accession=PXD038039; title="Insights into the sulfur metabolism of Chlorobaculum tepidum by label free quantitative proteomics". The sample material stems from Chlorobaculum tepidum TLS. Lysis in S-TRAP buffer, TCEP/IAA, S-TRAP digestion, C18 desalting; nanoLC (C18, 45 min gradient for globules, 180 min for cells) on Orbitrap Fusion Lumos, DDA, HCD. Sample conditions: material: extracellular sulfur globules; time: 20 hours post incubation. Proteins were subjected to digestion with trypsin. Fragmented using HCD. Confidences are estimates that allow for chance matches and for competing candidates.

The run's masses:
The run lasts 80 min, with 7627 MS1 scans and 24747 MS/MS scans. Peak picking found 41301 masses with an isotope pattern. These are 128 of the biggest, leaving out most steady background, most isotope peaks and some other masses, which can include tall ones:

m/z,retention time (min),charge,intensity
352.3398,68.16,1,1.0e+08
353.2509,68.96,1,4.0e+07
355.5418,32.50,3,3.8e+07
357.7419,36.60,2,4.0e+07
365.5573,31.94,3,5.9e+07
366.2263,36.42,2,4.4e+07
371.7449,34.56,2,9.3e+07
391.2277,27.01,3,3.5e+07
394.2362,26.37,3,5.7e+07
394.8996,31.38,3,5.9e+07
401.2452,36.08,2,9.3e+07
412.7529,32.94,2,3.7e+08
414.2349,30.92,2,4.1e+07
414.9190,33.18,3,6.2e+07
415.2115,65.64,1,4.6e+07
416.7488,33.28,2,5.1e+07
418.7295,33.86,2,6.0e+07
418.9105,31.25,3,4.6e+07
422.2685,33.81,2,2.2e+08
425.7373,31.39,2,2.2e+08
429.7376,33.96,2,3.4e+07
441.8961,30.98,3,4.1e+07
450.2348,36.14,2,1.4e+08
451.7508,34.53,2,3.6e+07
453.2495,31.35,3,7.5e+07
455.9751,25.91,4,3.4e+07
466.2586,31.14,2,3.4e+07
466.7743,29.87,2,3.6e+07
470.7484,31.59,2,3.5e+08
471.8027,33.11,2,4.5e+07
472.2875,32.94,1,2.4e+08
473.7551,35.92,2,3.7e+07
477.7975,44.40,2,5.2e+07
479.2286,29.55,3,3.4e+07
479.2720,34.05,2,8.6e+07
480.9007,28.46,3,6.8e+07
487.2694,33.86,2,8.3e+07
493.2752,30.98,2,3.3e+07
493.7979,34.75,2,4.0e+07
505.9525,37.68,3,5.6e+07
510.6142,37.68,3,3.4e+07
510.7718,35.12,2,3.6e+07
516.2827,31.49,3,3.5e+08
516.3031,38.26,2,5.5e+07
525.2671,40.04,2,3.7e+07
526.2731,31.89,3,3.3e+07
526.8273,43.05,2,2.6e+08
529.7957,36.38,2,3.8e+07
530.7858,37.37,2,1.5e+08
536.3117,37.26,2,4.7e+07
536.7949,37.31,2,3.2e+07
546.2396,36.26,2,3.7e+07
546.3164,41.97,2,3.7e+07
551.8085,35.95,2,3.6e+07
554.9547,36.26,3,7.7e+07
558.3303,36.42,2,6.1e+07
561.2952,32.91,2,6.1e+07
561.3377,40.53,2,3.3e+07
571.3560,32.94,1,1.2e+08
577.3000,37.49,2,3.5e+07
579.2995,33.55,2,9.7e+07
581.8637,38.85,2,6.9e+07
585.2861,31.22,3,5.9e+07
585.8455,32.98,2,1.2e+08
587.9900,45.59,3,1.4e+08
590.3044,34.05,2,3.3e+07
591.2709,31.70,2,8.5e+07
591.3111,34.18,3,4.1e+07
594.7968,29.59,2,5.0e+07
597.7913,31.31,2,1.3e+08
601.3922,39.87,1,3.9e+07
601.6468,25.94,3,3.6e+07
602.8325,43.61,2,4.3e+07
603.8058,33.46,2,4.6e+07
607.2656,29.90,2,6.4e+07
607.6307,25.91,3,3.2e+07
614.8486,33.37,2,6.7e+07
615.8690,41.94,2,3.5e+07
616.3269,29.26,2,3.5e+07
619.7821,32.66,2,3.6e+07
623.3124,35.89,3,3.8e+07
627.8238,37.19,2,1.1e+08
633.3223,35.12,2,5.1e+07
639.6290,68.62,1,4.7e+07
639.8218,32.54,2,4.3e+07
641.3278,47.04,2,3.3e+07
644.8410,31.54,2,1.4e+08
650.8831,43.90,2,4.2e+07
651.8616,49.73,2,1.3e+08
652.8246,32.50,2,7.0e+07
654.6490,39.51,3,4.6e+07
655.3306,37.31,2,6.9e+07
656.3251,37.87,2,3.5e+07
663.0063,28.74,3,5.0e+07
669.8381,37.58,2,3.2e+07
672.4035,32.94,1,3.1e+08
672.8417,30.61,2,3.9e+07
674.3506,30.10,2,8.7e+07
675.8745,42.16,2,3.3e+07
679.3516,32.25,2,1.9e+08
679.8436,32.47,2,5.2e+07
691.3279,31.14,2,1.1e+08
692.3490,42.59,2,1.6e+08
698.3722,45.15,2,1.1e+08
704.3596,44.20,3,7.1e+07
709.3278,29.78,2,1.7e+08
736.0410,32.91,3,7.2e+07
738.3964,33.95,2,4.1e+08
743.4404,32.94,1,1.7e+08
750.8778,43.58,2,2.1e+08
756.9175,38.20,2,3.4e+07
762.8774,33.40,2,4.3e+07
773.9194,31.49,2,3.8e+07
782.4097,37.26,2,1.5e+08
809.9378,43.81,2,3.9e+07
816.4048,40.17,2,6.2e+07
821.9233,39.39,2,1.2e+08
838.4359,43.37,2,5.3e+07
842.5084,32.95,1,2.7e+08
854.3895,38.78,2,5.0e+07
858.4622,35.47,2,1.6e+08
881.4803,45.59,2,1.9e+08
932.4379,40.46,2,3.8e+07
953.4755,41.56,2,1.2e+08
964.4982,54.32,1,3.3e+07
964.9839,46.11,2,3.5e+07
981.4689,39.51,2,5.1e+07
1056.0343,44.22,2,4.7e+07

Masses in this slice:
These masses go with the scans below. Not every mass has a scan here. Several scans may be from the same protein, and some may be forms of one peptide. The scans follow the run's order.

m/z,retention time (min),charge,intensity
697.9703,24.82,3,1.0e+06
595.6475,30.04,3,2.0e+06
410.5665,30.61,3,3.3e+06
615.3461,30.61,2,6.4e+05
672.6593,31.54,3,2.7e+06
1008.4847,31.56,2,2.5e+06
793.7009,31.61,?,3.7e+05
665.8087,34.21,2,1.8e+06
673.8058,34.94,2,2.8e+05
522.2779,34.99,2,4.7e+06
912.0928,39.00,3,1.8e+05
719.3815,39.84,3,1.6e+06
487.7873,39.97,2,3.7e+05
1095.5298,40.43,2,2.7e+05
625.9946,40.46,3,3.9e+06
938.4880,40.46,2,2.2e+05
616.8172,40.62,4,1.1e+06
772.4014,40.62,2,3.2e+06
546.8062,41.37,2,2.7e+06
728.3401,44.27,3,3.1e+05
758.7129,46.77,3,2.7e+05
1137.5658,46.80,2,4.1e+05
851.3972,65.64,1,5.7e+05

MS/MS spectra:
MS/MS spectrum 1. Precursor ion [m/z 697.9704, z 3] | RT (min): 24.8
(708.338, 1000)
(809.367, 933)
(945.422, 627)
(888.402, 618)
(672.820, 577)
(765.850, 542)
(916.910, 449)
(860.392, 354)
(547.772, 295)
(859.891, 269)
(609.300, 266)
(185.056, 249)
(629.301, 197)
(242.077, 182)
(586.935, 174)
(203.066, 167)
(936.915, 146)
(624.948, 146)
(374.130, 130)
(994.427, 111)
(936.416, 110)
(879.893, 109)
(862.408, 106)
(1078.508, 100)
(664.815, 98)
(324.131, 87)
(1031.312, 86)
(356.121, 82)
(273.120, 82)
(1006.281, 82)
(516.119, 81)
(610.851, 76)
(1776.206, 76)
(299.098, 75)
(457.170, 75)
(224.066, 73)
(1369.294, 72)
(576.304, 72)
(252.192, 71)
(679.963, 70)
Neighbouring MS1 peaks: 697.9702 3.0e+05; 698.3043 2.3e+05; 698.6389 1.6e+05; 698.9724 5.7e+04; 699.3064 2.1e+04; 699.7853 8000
Peptide: no reliable match

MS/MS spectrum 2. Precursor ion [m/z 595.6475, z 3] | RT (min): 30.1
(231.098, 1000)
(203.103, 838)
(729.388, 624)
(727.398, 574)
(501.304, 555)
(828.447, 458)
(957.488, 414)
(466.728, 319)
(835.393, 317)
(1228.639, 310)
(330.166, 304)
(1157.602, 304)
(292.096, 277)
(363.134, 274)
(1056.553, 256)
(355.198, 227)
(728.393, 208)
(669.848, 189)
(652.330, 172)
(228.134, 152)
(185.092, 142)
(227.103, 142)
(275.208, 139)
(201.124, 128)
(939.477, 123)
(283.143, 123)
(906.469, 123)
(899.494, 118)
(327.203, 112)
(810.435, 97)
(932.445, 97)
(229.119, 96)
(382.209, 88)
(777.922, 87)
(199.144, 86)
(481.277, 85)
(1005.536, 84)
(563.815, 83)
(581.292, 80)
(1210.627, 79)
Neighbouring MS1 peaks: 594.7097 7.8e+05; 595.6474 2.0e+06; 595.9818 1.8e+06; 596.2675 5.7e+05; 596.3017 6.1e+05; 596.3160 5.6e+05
Peptide: TEVVQATVETPEPEKK
Probability: 99%
Peaks accounted for: 275.208 -> y2, 501.304 -> y4, 727.398 -> y6, 1056.553 -> y9, 1157.602 -> y10, 1228.639 -> y11, 728.393 -> y13++, 777.922 -> y14++, 231.098 -> b2, 330.166 -> b3, 828.447 -> b8, 957.488 -> b9, 355.198 -> y6-H2O++, 1210.627 -> y11-H2O, 669.848 -> y12-H2O++, 810.435 -> b8-H2O, 939.477 -> b9-H2O, 203.103 -> a2, 199.144 -> int VV, 201.124 -> int TV, 227.103 -> int PE, 228.134 -> int VQ, 229.119 -> int EV, 327.203 -> int VVQ, 581.292 -> int PEPEK

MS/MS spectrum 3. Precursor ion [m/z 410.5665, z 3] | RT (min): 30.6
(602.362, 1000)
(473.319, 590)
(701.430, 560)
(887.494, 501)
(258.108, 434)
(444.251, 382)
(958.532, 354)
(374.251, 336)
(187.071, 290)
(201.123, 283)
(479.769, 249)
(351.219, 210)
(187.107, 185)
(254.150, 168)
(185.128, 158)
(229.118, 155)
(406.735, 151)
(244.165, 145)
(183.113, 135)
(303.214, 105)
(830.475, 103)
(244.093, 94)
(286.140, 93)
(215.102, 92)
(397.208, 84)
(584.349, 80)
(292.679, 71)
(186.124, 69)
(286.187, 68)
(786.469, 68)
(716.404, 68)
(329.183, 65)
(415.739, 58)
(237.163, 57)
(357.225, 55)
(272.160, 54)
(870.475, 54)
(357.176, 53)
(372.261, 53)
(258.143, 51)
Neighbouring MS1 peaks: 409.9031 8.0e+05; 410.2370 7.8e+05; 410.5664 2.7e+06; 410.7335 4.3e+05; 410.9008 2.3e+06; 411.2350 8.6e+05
Peptide: ASLAGEVEVAKR
Probability: 99%
Peaks accounted for: 303.214 -> y2, 374.251 -> y3, 473.319 -> y4, 237.163 -> y4++, 602.362 -> y5, 701.430 -> y6, 351.219 -> y6++, 830.475 -> y7, 415.739 -> y7++, 887.494 -> y8, 444.251 -> y8++, 958.532 -> y9, 479.769 -> y9++, 272.160 -> b3, 286.187 -> y2-NH3, 357.225 -> y3-NH3, 584.349 -> y5-H2O, 292.679 -> y5-H2O++, 406.735 -> y7-H2O++, 870.475 -> y8-NH3, 254.150 -> b3-H2O, 244.165 -> a3, 183.113 -> int SL-H2O, 185.128 -> int LA, 187.071 -> int GE, 201.123 -> int SL, 229.118 -> int EV, 258.108 -> int AGE, 286.140 -> int GEV, 329.183 -> int SLAG, 357.176 -> int AGEV

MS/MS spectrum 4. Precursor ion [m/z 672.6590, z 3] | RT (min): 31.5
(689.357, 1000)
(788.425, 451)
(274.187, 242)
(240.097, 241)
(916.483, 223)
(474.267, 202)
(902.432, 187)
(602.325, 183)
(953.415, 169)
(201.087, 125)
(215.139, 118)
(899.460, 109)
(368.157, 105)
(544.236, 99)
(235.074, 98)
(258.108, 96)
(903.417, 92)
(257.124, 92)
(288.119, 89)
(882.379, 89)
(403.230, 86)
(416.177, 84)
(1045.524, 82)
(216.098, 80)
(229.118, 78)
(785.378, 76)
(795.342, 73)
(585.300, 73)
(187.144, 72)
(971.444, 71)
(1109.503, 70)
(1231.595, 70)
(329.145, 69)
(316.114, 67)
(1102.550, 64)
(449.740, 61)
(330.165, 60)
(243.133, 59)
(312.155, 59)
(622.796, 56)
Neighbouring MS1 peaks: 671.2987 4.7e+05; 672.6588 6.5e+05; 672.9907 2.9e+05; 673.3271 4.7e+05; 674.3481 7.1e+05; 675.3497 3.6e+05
Peptide: SAEQQQLDAEQVSQAEVR
Probability: 99%
Peaks accounted for: 274.187 -> y2, 403.230 -> y3, 474.267 -> y4, 602.325 -> y5, 689.357 -> y6, 788.425 -> y7, 916.483 -> y8, 1045.524 -> y9, 1231.595 -> y11, 288.119 -> b3, 416.177 -> b4, 544.236 -> b5, 785.378 -> b7, 971.444 -> b9, 585.300 -> y5-NH3, 899.460 -> y8-NH3, 449.740 -> y8-H2O++, 201.087 -> int AE, 216.098 -> int SQ, 229.118 -> int LD, 240.097 -> int EQ-H2O, 257.124 -> int QQ, 258.108 -> int EQ, 316.114 -> int DAE, 329.145 -> int AEQ

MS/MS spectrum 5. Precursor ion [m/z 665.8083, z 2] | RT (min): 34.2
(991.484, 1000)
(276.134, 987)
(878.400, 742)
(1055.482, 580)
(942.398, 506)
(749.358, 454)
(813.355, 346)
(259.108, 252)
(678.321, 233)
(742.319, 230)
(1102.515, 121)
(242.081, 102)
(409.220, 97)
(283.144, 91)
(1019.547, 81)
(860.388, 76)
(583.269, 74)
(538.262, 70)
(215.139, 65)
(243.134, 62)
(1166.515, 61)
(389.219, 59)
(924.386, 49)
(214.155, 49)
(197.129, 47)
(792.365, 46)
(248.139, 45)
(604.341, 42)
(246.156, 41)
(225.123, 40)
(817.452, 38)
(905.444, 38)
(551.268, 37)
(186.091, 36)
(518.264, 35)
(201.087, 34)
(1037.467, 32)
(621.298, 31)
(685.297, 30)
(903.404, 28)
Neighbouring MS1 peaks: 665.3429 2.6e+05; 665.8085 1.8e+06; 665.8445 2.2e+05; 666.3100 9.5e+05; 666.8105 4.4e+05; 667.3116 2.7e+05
Peptide: FQIEAGM[Oxidation]EYAR
Probability: 99%
Peaks accounted for: 246.156 -> y2, 409.220 -> y3, 538.262 -> y4, 685.297 -> y5, 742.319 -> y6, 813.355 -> y7, 942.398 -> y8, 1055.482 -> y9, 276.134 -> b2, 389.219 -> b3, 518.264 -> b4, 621.298 -> y5-CH4SO, 678.321 -> y6-CH4SO, 749.358 -> y7-CH4SO, 878.400 -> y8-CH4SO, 924.386 -> y8-H2O, 991.484 -> y9-CH4SO, 1037.467 -> y9-H2O, 1166.515 -> y10-NH3, 583.269 -> y10-H2O++, 259.108 -> b2-NH3, 248.139 -> a2, 201.087 -> int EA, 215.139 -> int IE-CO, 225.123 -> int IE-H2O, 243.134 -> int IE

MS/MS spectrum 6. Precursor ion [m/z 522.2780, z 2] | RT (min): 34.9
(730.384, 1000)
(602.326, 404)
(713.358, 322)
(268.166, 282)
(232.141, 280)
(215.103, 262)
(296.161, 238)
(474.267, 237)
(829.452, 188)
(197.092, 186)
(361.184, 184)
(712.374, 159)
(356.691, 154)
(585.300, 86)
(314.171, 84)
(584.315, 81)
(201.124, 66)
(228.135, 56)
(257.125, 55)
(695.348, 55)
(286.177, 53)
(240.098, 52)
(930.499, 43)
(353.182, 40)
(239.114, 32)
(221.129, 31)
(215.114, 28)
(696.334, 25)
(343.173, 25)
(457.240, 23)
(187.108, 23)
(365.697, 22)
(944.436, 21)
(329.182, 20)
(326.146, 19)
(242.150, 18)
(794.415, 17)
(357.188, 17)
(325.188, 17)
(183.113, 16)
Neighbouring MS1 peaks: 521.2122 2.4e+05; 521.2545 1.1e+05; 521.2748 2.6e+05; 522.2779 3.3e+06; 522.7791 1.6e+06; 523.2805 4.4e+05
Peptide: QLDNIVGER
Probability: 25%
Peaks accounted for: 361.184 -> y3, 242.150 -> b2, 584.315 -> b5, 343.173 -> y3-H2O, 329.182 -> a3

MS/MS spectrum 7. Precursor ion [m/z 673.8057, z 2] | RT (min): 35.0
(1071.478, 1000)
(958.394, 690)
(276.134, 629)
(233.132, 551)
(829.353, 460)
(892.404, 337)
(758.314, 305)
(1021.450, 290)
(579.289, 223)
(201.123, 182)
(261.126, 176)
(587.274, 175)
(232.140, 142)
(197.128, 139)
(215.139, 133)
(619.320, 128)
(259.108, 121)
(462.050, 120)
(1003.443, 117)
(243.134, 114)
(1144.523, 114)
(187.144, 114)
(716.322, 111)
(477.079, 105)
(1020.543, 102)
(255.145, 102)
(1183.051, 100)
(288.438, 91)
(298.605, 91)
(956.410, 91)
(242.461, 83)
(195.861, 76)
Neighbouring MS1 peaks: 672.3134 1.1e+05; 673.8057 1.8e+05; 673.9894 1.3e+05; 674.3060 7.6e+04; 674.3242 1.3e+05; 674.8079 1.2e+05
Peptide: FQIEAGM[Dioxidation]EYAR
Probability: 40%
Peaks accounted for: 758.314 -> y6, 829.353 -> y7, 958.394 -> y8, 1071.478 -> y9, 276.134 -> b2, 259.108 -> b2-NH3, 215.139 -> int IE-CO, 243.134 -> int IE

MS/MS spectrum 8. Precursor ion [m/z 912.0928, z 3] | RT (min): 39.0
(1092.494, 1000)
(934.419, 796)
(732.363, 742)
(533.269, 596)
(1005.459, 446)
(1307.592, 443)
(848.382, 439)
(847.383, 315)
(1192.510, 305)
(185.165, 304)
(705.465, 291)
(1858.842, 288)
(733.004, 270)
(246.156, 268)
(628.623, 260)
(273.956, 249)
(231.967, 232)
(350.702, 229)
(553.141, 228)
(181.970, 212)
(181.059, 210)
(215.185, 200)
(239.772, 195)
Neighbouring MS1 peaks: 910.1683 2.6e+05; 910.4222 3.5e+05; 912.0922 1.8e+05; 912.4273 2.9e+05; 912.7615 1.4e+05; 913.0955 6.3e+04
Peptide: VIEDGIVSIEDAGESQSASDAQSAEAR
Probability: 90%
Peaks accounted for: 246.156 -> y2, 533.269 -> y5, 732.363 -> y7, 847.383 -> y8, 934.419 -> y9, 1005.459 -> y10, 1092.494 -> y11, 1307.592 -> y13, 185.165 -> a2

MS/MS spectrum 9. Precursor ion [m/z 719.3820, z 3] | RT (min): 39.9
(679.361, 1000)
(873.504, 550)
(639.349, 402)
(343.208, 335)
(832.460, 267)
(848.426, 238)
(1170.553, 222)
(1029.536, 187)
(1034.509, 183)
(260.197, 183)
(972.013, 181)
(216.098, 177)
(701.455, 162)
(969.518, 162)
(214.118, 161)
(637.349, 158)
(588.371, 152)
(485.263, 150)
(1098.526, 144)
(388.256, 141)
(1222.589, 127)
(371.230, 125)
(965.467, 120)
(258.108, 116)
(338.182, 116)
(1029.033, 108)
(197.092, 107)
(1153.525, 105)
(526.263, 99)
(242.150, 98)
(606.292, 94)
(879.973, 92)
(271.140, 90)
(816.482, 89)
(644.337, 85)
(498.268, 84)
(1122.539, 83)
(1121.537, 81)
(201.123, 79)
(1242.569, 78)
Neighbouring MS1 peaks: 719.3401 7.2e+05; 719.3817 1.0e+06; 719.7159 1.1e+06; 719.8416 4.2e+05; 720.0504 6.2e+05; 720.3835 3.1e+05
Peptide: VNGQTVRDENGIGDLSLQLK
Probability: 99%
Peaks accounted for: 260.197 -> y2, 388.256 -> y3, 588.371 -> y5, 701.455 -> y6, 816.482 -> y7, 873.504 -> y8, 972.013 -> y18++, 1029.033 -> y19++, 214.118 -> b2, 271.140 -> b3, 1170.553 -> b11, 371.230 -> y3-NH3, 197.092 -> b2-NH3, 1153.525 -> b11-NH3, 1029.536 -> y19++ isotope

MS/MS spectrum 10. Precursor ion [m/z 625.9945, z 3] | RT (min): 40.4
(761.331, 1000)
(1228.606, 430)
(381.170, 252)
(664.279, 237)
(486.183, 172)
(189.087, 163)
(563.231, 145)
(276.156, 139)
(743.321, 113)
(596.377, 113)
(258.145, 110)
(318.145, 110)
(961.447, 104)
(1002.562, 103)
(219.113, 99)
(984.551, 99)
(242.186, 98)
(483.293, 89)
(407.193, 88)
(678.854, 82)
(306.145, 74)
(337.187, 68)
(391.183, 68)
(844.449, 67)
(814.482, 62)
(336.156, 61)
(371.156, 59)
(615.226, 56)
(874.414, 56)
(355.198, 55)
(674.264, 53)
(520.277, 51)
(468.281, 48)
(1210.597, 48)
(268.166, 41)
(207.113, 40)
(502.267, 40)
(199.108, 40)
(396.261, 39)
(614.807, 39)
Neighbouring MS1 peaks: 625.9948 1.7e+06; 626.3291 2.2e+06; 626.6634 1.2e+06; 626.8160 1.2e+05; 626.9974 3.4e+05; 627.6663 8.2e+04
Peptide: TSFALKPGISLPTGDDEK
Probability: 99%
Peaks accounted for: 276.156 -> y2, 391.183 -> y3, 563.231 -> y5, 664.279 -> y6, 761.331 -> y7, 381.170 -> y7++, 874.414 -> y8, 961.447 -> y9, 1228.606 -> y12, 614.807 -> y12++, 678.854 -> y13++, 844.449 -> y16++, 189.087 -> b2, 336.156 -> b3, 407.193 -> b4, 520.277 -> b5, 1002.562 -> b10, 258.145 -> y2-H2O, 743.321 -> y7-H2O, 1210.597 -> y12-H2O, 318.145 -> b3-H2O, 502.267 -> b5-H2O, 984.551 -> b10-H2O, 199.108 -> int PT, 219.113 -> int FA, 242.186 -> int LK, 268.166 -> int PGI, 306.145 -> int SFA, 355.198 -> int PGIS, 371.156 -> int PTGD, 396.261 -> int LKPG, 468.281 -> int PGISL, 486.183 -> int PTGDD, 615.226 -> int PTGDDE

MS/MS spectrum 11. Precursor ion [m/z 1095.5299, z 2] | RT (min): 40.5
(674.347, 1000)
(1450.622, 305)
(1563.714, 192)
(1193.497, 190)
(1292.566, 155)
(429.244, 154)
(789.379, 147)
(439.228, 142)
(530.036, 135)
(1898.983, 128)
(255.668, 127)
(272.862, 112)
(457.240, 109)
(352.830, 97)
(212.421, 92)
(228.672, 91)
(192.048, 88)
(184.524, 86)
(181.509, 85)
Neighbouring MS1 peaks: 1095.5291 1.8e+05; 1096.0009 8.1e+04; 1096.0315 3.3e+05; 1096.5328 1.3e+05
Peptide: AGASGIAVISAVSDSDDPETATR
Probability: 90%
Peaks accounted for: 674.347 -> y6, 789.379 -> y7, 1193.497 -> y11, 1292.566 -> y12, 1450.622 -> y14, 1563.714 -> y15, 457.240 -> b6, 439.228 -> b6-H2O, 429.244 -> a6

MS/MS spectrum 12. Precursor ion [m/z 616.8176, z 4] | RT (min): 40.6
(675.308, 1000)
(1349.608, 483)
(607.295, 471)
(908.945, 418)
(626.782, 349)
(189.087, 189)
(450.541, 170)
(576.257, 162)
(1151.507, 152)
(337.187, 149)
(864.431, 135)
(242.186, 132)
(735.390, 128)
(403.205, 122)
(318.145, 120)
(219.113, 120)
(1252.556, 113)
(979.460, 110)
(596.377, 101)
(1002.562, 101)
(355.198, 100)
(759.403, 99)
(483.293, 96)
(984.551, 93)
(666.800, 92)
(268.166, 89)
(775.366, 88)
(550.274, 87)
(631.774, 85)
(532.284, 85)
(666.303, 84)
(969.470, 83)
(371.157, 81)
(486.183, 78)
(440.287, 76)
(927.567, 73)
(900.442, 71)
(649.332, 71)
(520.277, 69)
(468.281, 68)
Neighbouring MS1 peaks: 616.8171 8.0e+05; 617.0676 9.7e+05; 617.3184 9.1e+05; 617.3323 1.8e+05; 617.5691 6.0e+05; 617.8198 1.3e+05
Compared with scan 10, this peptide measures about 588.28 Da heavier. Shared peaks include scan 10's b2, b5 and b10. Moved by the same mass: scan 10's y2 to 864.431 (y8 here), y3 to 979.460 (y9 here), y5 to 1151.507 (y11 here), y6 to 1252.556 (y12 here), y7 to 1349.608 (y13 here).
Peptide: TSFALKPGISLPTGDDEKGFGNGR
Probability: 99%
Peaks accounted for: 403.205 -> y4, 550.274 -> y5, 607.295 -> y6, 735.390 -> y7, 864.431 -> y8, 979.460 -> y9, 1151.507 -> y11, 576.257 -> y11++, 1252.556 -> y12, 626.782 -> y12++, 1349.608 -> y13, 675.308 -> y13++, 450.541 -> y13+++, 775.366 -> y15++, 908.945 -> y18++, 189.087 -> b2, 520.277 -> b5, 1002.562 -> b10, 666.303 -> y13-H2O++, 666.800 -> y13-NH3++, 318.145 -> b3-H2O, 984.551 -> b10-H2O, 219.113 -> int FA, 242.186 -> int LK, 268.166 -> int PGI, 355.198 -> int PGIS, 371.157 -> int PTGD, 468.281 -> int PGISL, 486.183 -> int PTGDD

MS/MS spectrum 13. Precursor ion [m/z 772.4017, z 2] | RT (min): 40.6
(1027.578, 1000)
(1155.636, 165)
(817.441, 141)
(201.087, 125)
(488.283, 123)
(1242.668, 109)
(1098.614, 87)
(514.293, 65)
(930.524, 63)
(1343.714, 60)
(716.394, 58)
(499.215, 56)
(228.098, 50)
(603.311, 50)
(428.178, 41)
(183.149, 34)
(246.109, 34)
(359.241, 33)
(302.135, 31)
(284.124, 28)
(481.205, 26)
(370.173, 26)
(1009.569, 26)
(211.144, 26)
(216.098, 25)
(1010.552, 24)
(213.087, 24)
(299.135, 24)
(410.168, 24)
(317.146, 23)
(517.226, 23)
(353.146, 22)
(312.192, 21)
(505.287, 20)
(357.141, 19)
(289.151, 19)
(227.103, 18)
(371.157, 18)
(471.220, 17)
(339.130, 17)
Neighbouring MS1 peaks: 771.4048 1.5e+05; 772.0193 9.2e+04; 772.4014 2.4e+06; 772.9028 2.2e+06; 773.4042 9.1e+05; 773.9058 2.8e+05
Peptide: AETSGAPLTLDEALR
Probability: 99%
Peaks accounted for: 359.241 -> y3, 488.283 -> y4, 603.311 -> y5, 716.394 -> y6, 817.441 -> y7, 930.524 -> y8, 1027.578 -> y9, 514.293 -> y9++, 1098.614 -> y10, 1155.636 -> y11, 1242.668 -> y12, 1343.714 -> y13, 201.087 -> b2, 302.135 -> b3, 517.226 -> b6, 1009.569 -> y9-H2O, 1010.552 -> y9-NH3, 505.287 -> y9-H2O++, 284.124 -> b3-H2O, 371.157 -> b4-H2O, 428.178 -> b5-H2O, 499.215 -> b6-H2O, 183.149 -> int PL-CO, 211.144 -> int PL, 216.098 -> int SGA, 228.098 -> int TSG-H2O, 246.109 -> int TSG, 312.192 -> int PLT, 317.146 -> int TSGA

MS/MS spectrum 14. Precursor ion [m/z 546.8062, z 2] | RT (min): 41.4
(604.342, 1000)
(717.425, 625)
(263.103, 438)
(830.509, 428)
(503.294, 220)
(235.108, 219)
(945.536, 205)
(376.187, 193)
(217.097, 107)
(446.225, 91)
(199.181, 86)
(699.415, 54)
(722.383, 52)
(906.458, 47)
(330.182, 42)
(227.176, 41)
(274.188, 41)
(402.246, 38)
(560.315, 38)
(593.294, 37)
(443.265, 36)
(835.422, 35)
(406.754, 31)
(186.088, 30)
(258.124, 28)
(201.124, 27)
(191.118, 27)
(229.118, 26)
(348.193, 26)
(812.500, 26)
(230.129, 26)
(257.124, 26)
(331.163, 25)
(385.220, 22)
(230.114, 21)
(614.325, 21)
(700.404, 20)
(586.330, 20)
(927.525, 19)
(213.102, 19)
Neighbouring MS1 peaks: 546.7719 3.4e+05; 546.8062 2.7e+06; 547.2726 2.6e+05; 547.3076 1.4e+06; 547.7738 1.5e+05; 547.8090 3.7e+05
Peptide: FDLLTTQVR
Probability: 99%
Peaks accounted for: 274.188 -> y2, 402.246 -> y3, 503.294 -> y4, 604.342 -> y5, 717.425 -> y6, 830.509 -> y7, 945.536 -> y8, 263.103 -> b2, 376.187 -> b3, 385.220 -> y3-NH3, 586.330 -> y5-H2O, 699.415 -> y6-H2O, 700.404 -> y6-NH3, 812.500 -> y7-H2O, 406.754 -> y7-H2O++, 927.525 -> y8-H2O, 235.108 -> a2, 348.193 -> a3, 199.181 -> int LL-CO, 201.124 -> int DL-CO, 227.176 -> int LL, 229.118 -> int DL, 230.114 -> int TQ, 331.163 -> int TTQ
Likely also present: WAELFPSDK, charge 2, m/z 546.77; its peaks: 258.124 -> b2, 446.225 -> y4, 593.294 -> y5, 835.422 -> y7, 906.458 -> y8

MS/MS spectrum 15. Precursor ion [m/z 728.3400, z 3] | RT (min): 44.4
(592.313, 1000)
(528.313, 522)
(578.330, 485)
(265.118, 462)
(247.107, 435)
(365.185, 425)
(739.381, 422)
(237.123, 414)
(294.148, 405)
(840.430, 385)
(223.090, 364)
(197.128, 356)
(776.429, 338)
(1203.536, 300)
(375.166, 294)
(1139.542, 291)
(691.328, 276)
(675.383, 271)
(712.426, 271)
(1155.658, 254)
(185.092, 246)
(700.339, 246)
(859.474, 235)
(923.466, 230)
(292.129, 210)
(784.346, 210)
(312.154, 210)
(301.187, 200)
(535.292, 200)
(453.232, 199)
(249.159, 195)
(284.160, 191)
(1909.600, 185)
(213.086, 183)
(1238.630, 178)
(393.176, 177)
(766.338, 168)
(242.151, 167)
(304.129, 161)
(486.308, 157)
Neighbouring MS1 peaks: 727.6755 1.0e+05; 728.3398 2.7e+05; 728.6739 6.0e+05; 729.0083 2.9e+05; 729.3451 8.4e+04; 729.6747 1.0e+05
Peptide: AGYTYLDPVSEM[Oxidation]TFGGLAM[Oxidation]K
Probability: 99%
Peaks accounted for: 294.148 -> y2, 365.185 -> y3, 535.292 -> y5, 592.313 -> y6, 739.381 -> y7, 840.430 -> y8, 1203.536 -> y11, 700.339 -> y13++, 292.129 -> b3, 393.176 -> b4, 784.346 -> b7, 301.187 -> y3-CH4SO, 528.313 -> y6-CH4SO, 675.383 -> y7-CH4SO, 776.429 -> y8-CH4SO, 923.466 -> y9-CH4SO, 1139.542 -> y11-CH4SO, 691.328 -> y13-H2O++, 375.166 -> b4-H2O, 766.338 -> b7-H2O, 242.151 -> int GLA, 284.160 -> int PVS, 312.154 -> int DPV

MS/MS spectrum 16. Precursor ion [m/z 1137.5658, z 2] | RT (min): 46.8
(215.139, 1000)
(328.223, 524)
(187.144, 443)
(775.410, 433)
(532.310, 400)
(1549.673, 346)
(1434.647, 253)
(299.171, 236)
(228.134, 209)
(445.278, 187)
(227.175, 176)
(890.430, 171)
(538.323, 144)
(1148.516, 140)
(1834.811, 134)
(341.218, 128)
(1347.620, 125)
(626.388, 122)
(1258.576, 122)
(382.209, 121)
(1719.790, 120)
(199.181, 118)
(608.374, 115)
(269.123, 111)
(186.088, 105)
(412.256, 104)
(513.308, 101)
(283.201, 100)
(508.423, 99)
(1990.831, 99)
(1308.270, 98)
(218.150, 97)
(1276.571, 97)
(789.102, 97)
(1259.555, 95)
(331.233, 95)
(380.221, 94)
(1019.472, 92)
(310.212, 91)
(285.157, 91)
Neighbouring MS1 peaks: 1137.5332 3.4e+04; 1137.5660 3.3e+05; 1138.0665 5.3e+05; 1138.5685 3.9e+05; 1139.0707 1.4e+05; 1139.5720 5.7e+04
Peptide: TLLLNAVDSAQEEDGWSNLAK
Probability: 99%
Peaks accounted for: 218.150 -> y2, 331.233 -> y3, 445.278 -> y4, 532.310 -> y5, 775.410 -> y7, 890.430 -> y8, 1019.472 -> y9, 1148.516 -> y10, 1276.571 -> y11, 1347.620 -> y12, 1434.647 -> y13, 1549.673 -> y14, 1719.790 -> y16, 215.139 -> b2, 328.223 -> b3, 626.388 -> b6, 1258.576 -> y11-H2O, 1259.555 -> y11-NH3, 310.212 -> b3-H2O, 538.323 -> b5-NH3, 608.374 -> b6-H2O, 187.144 -> a2, 186.088 -> int NA, 199.181 -> int LL-CO, 227.175 -> int LL, 228.134 -> int LN, 285.157 -> int NAV, 299.171 -> int LNA, 341.218 -> int LLN, 412.256 -> int LLNA

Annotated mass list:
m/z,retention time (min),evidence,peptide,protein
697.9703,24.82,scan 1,no label,-
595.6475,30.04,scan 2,TEVVQATVETPEPEKK,HTH OST-type domain-containing protein (Q8KF64)
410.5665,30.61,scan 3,ASLAGEVEVAKR,Transporter (Q8KBP0)
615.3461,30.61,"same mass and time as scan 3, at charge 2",ASLAGEVEVAKR,Transporter (Q8KBP0)
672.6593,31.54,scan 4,SAEQQQLDAEQVSQAEVR,"Outer membrane protein, putative (Q8KG61)"
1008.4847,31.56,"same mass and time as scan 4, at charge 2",SAEQQQLDAEQVSQAEVR,"Outer membrane protein, putative (Q8KG61)"
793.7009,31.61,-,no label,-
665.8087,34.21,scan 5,FQIEAGM[Oxidation]EYAR,Transporter (Q8KBP0)
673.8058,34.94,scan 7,FQIEAGM[Dioxidation]EYAR (only a guess),"Transporter (Q8KBP0), if the peptide is right"
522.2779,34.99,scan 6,QLDNIVGER (only a guess),"KRT6B of Homo sapiens (or a close relative), a contaminant, if the peptide is right"
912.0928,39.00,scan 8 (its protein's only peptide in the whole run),VIEDGIVSIEDAGESQSASDAQSAEAR,SHOCT domain-containing protein (Q8KE99) (rests on one peptide)
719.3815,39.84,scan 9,VNGQTVRDENGIGDLSLQLK,Transporter (Q8KBP0)
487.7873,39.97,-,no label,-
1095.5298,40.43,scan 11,AGASGIAVISAVSDSDDPETATR,thiE
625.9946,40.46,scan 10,TSFALKPGISLPTGDDEK,Transporter (Q8KBP0)
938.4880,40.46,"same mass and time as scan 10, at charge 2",TSFALKPGISLPTGDDEK,Transporter (Q8KBP0)
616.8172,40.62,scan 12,TSFALKPGISLPTGDDEKGFGNGR,Transporter (Q8KBP0)
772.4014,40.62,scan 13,AETSGAPLTLDEALR,"Outer membrane protein, putative (Q8KG61)"
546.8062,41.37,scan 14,FDLLTTQVR,"Outer membrane protein, putative (Q8KG61)"
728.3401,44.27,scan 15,AGYTYLDPVSEM[Oxidation]TFGGLAM[Oxidation]K,"Outer membrane protein, putative (Q8KG61)"
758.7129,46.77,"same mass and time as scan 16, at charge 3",TLLLNAVDSAQEEDGWSNLAK,HTH OST-type domain-containing protein (Q8KF64)
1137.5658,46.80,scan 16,TLLLNAVDSAQEEDGWSNLAK,HTH OST-type domain-containing protein (Q8KF64)
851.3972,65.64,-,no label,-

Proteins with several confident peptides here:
- Scans 2 and 16: 2 peptides of HTH OST-type domain-containing protein (CT0467, Q8KF64). These scans cover residues 172-192 and 387-402 of its 426 residues.
- Scans 3, 5, 9, 10 and 12: 5 peptides of Transporter (CT1745, Q8KBP0). These scans cover residues 41-51, 95-114, 125-148 and 193-204 of its 267 residues. Scan 7 may belong here too.
- Scans 4, 13, 14 and 15: 4 peptides of Outer membrane protein, putative (CT0107, Q8KG61). These scans cover residues 15-29, 67-86, 181-189 and 329-346 of its 428 residues.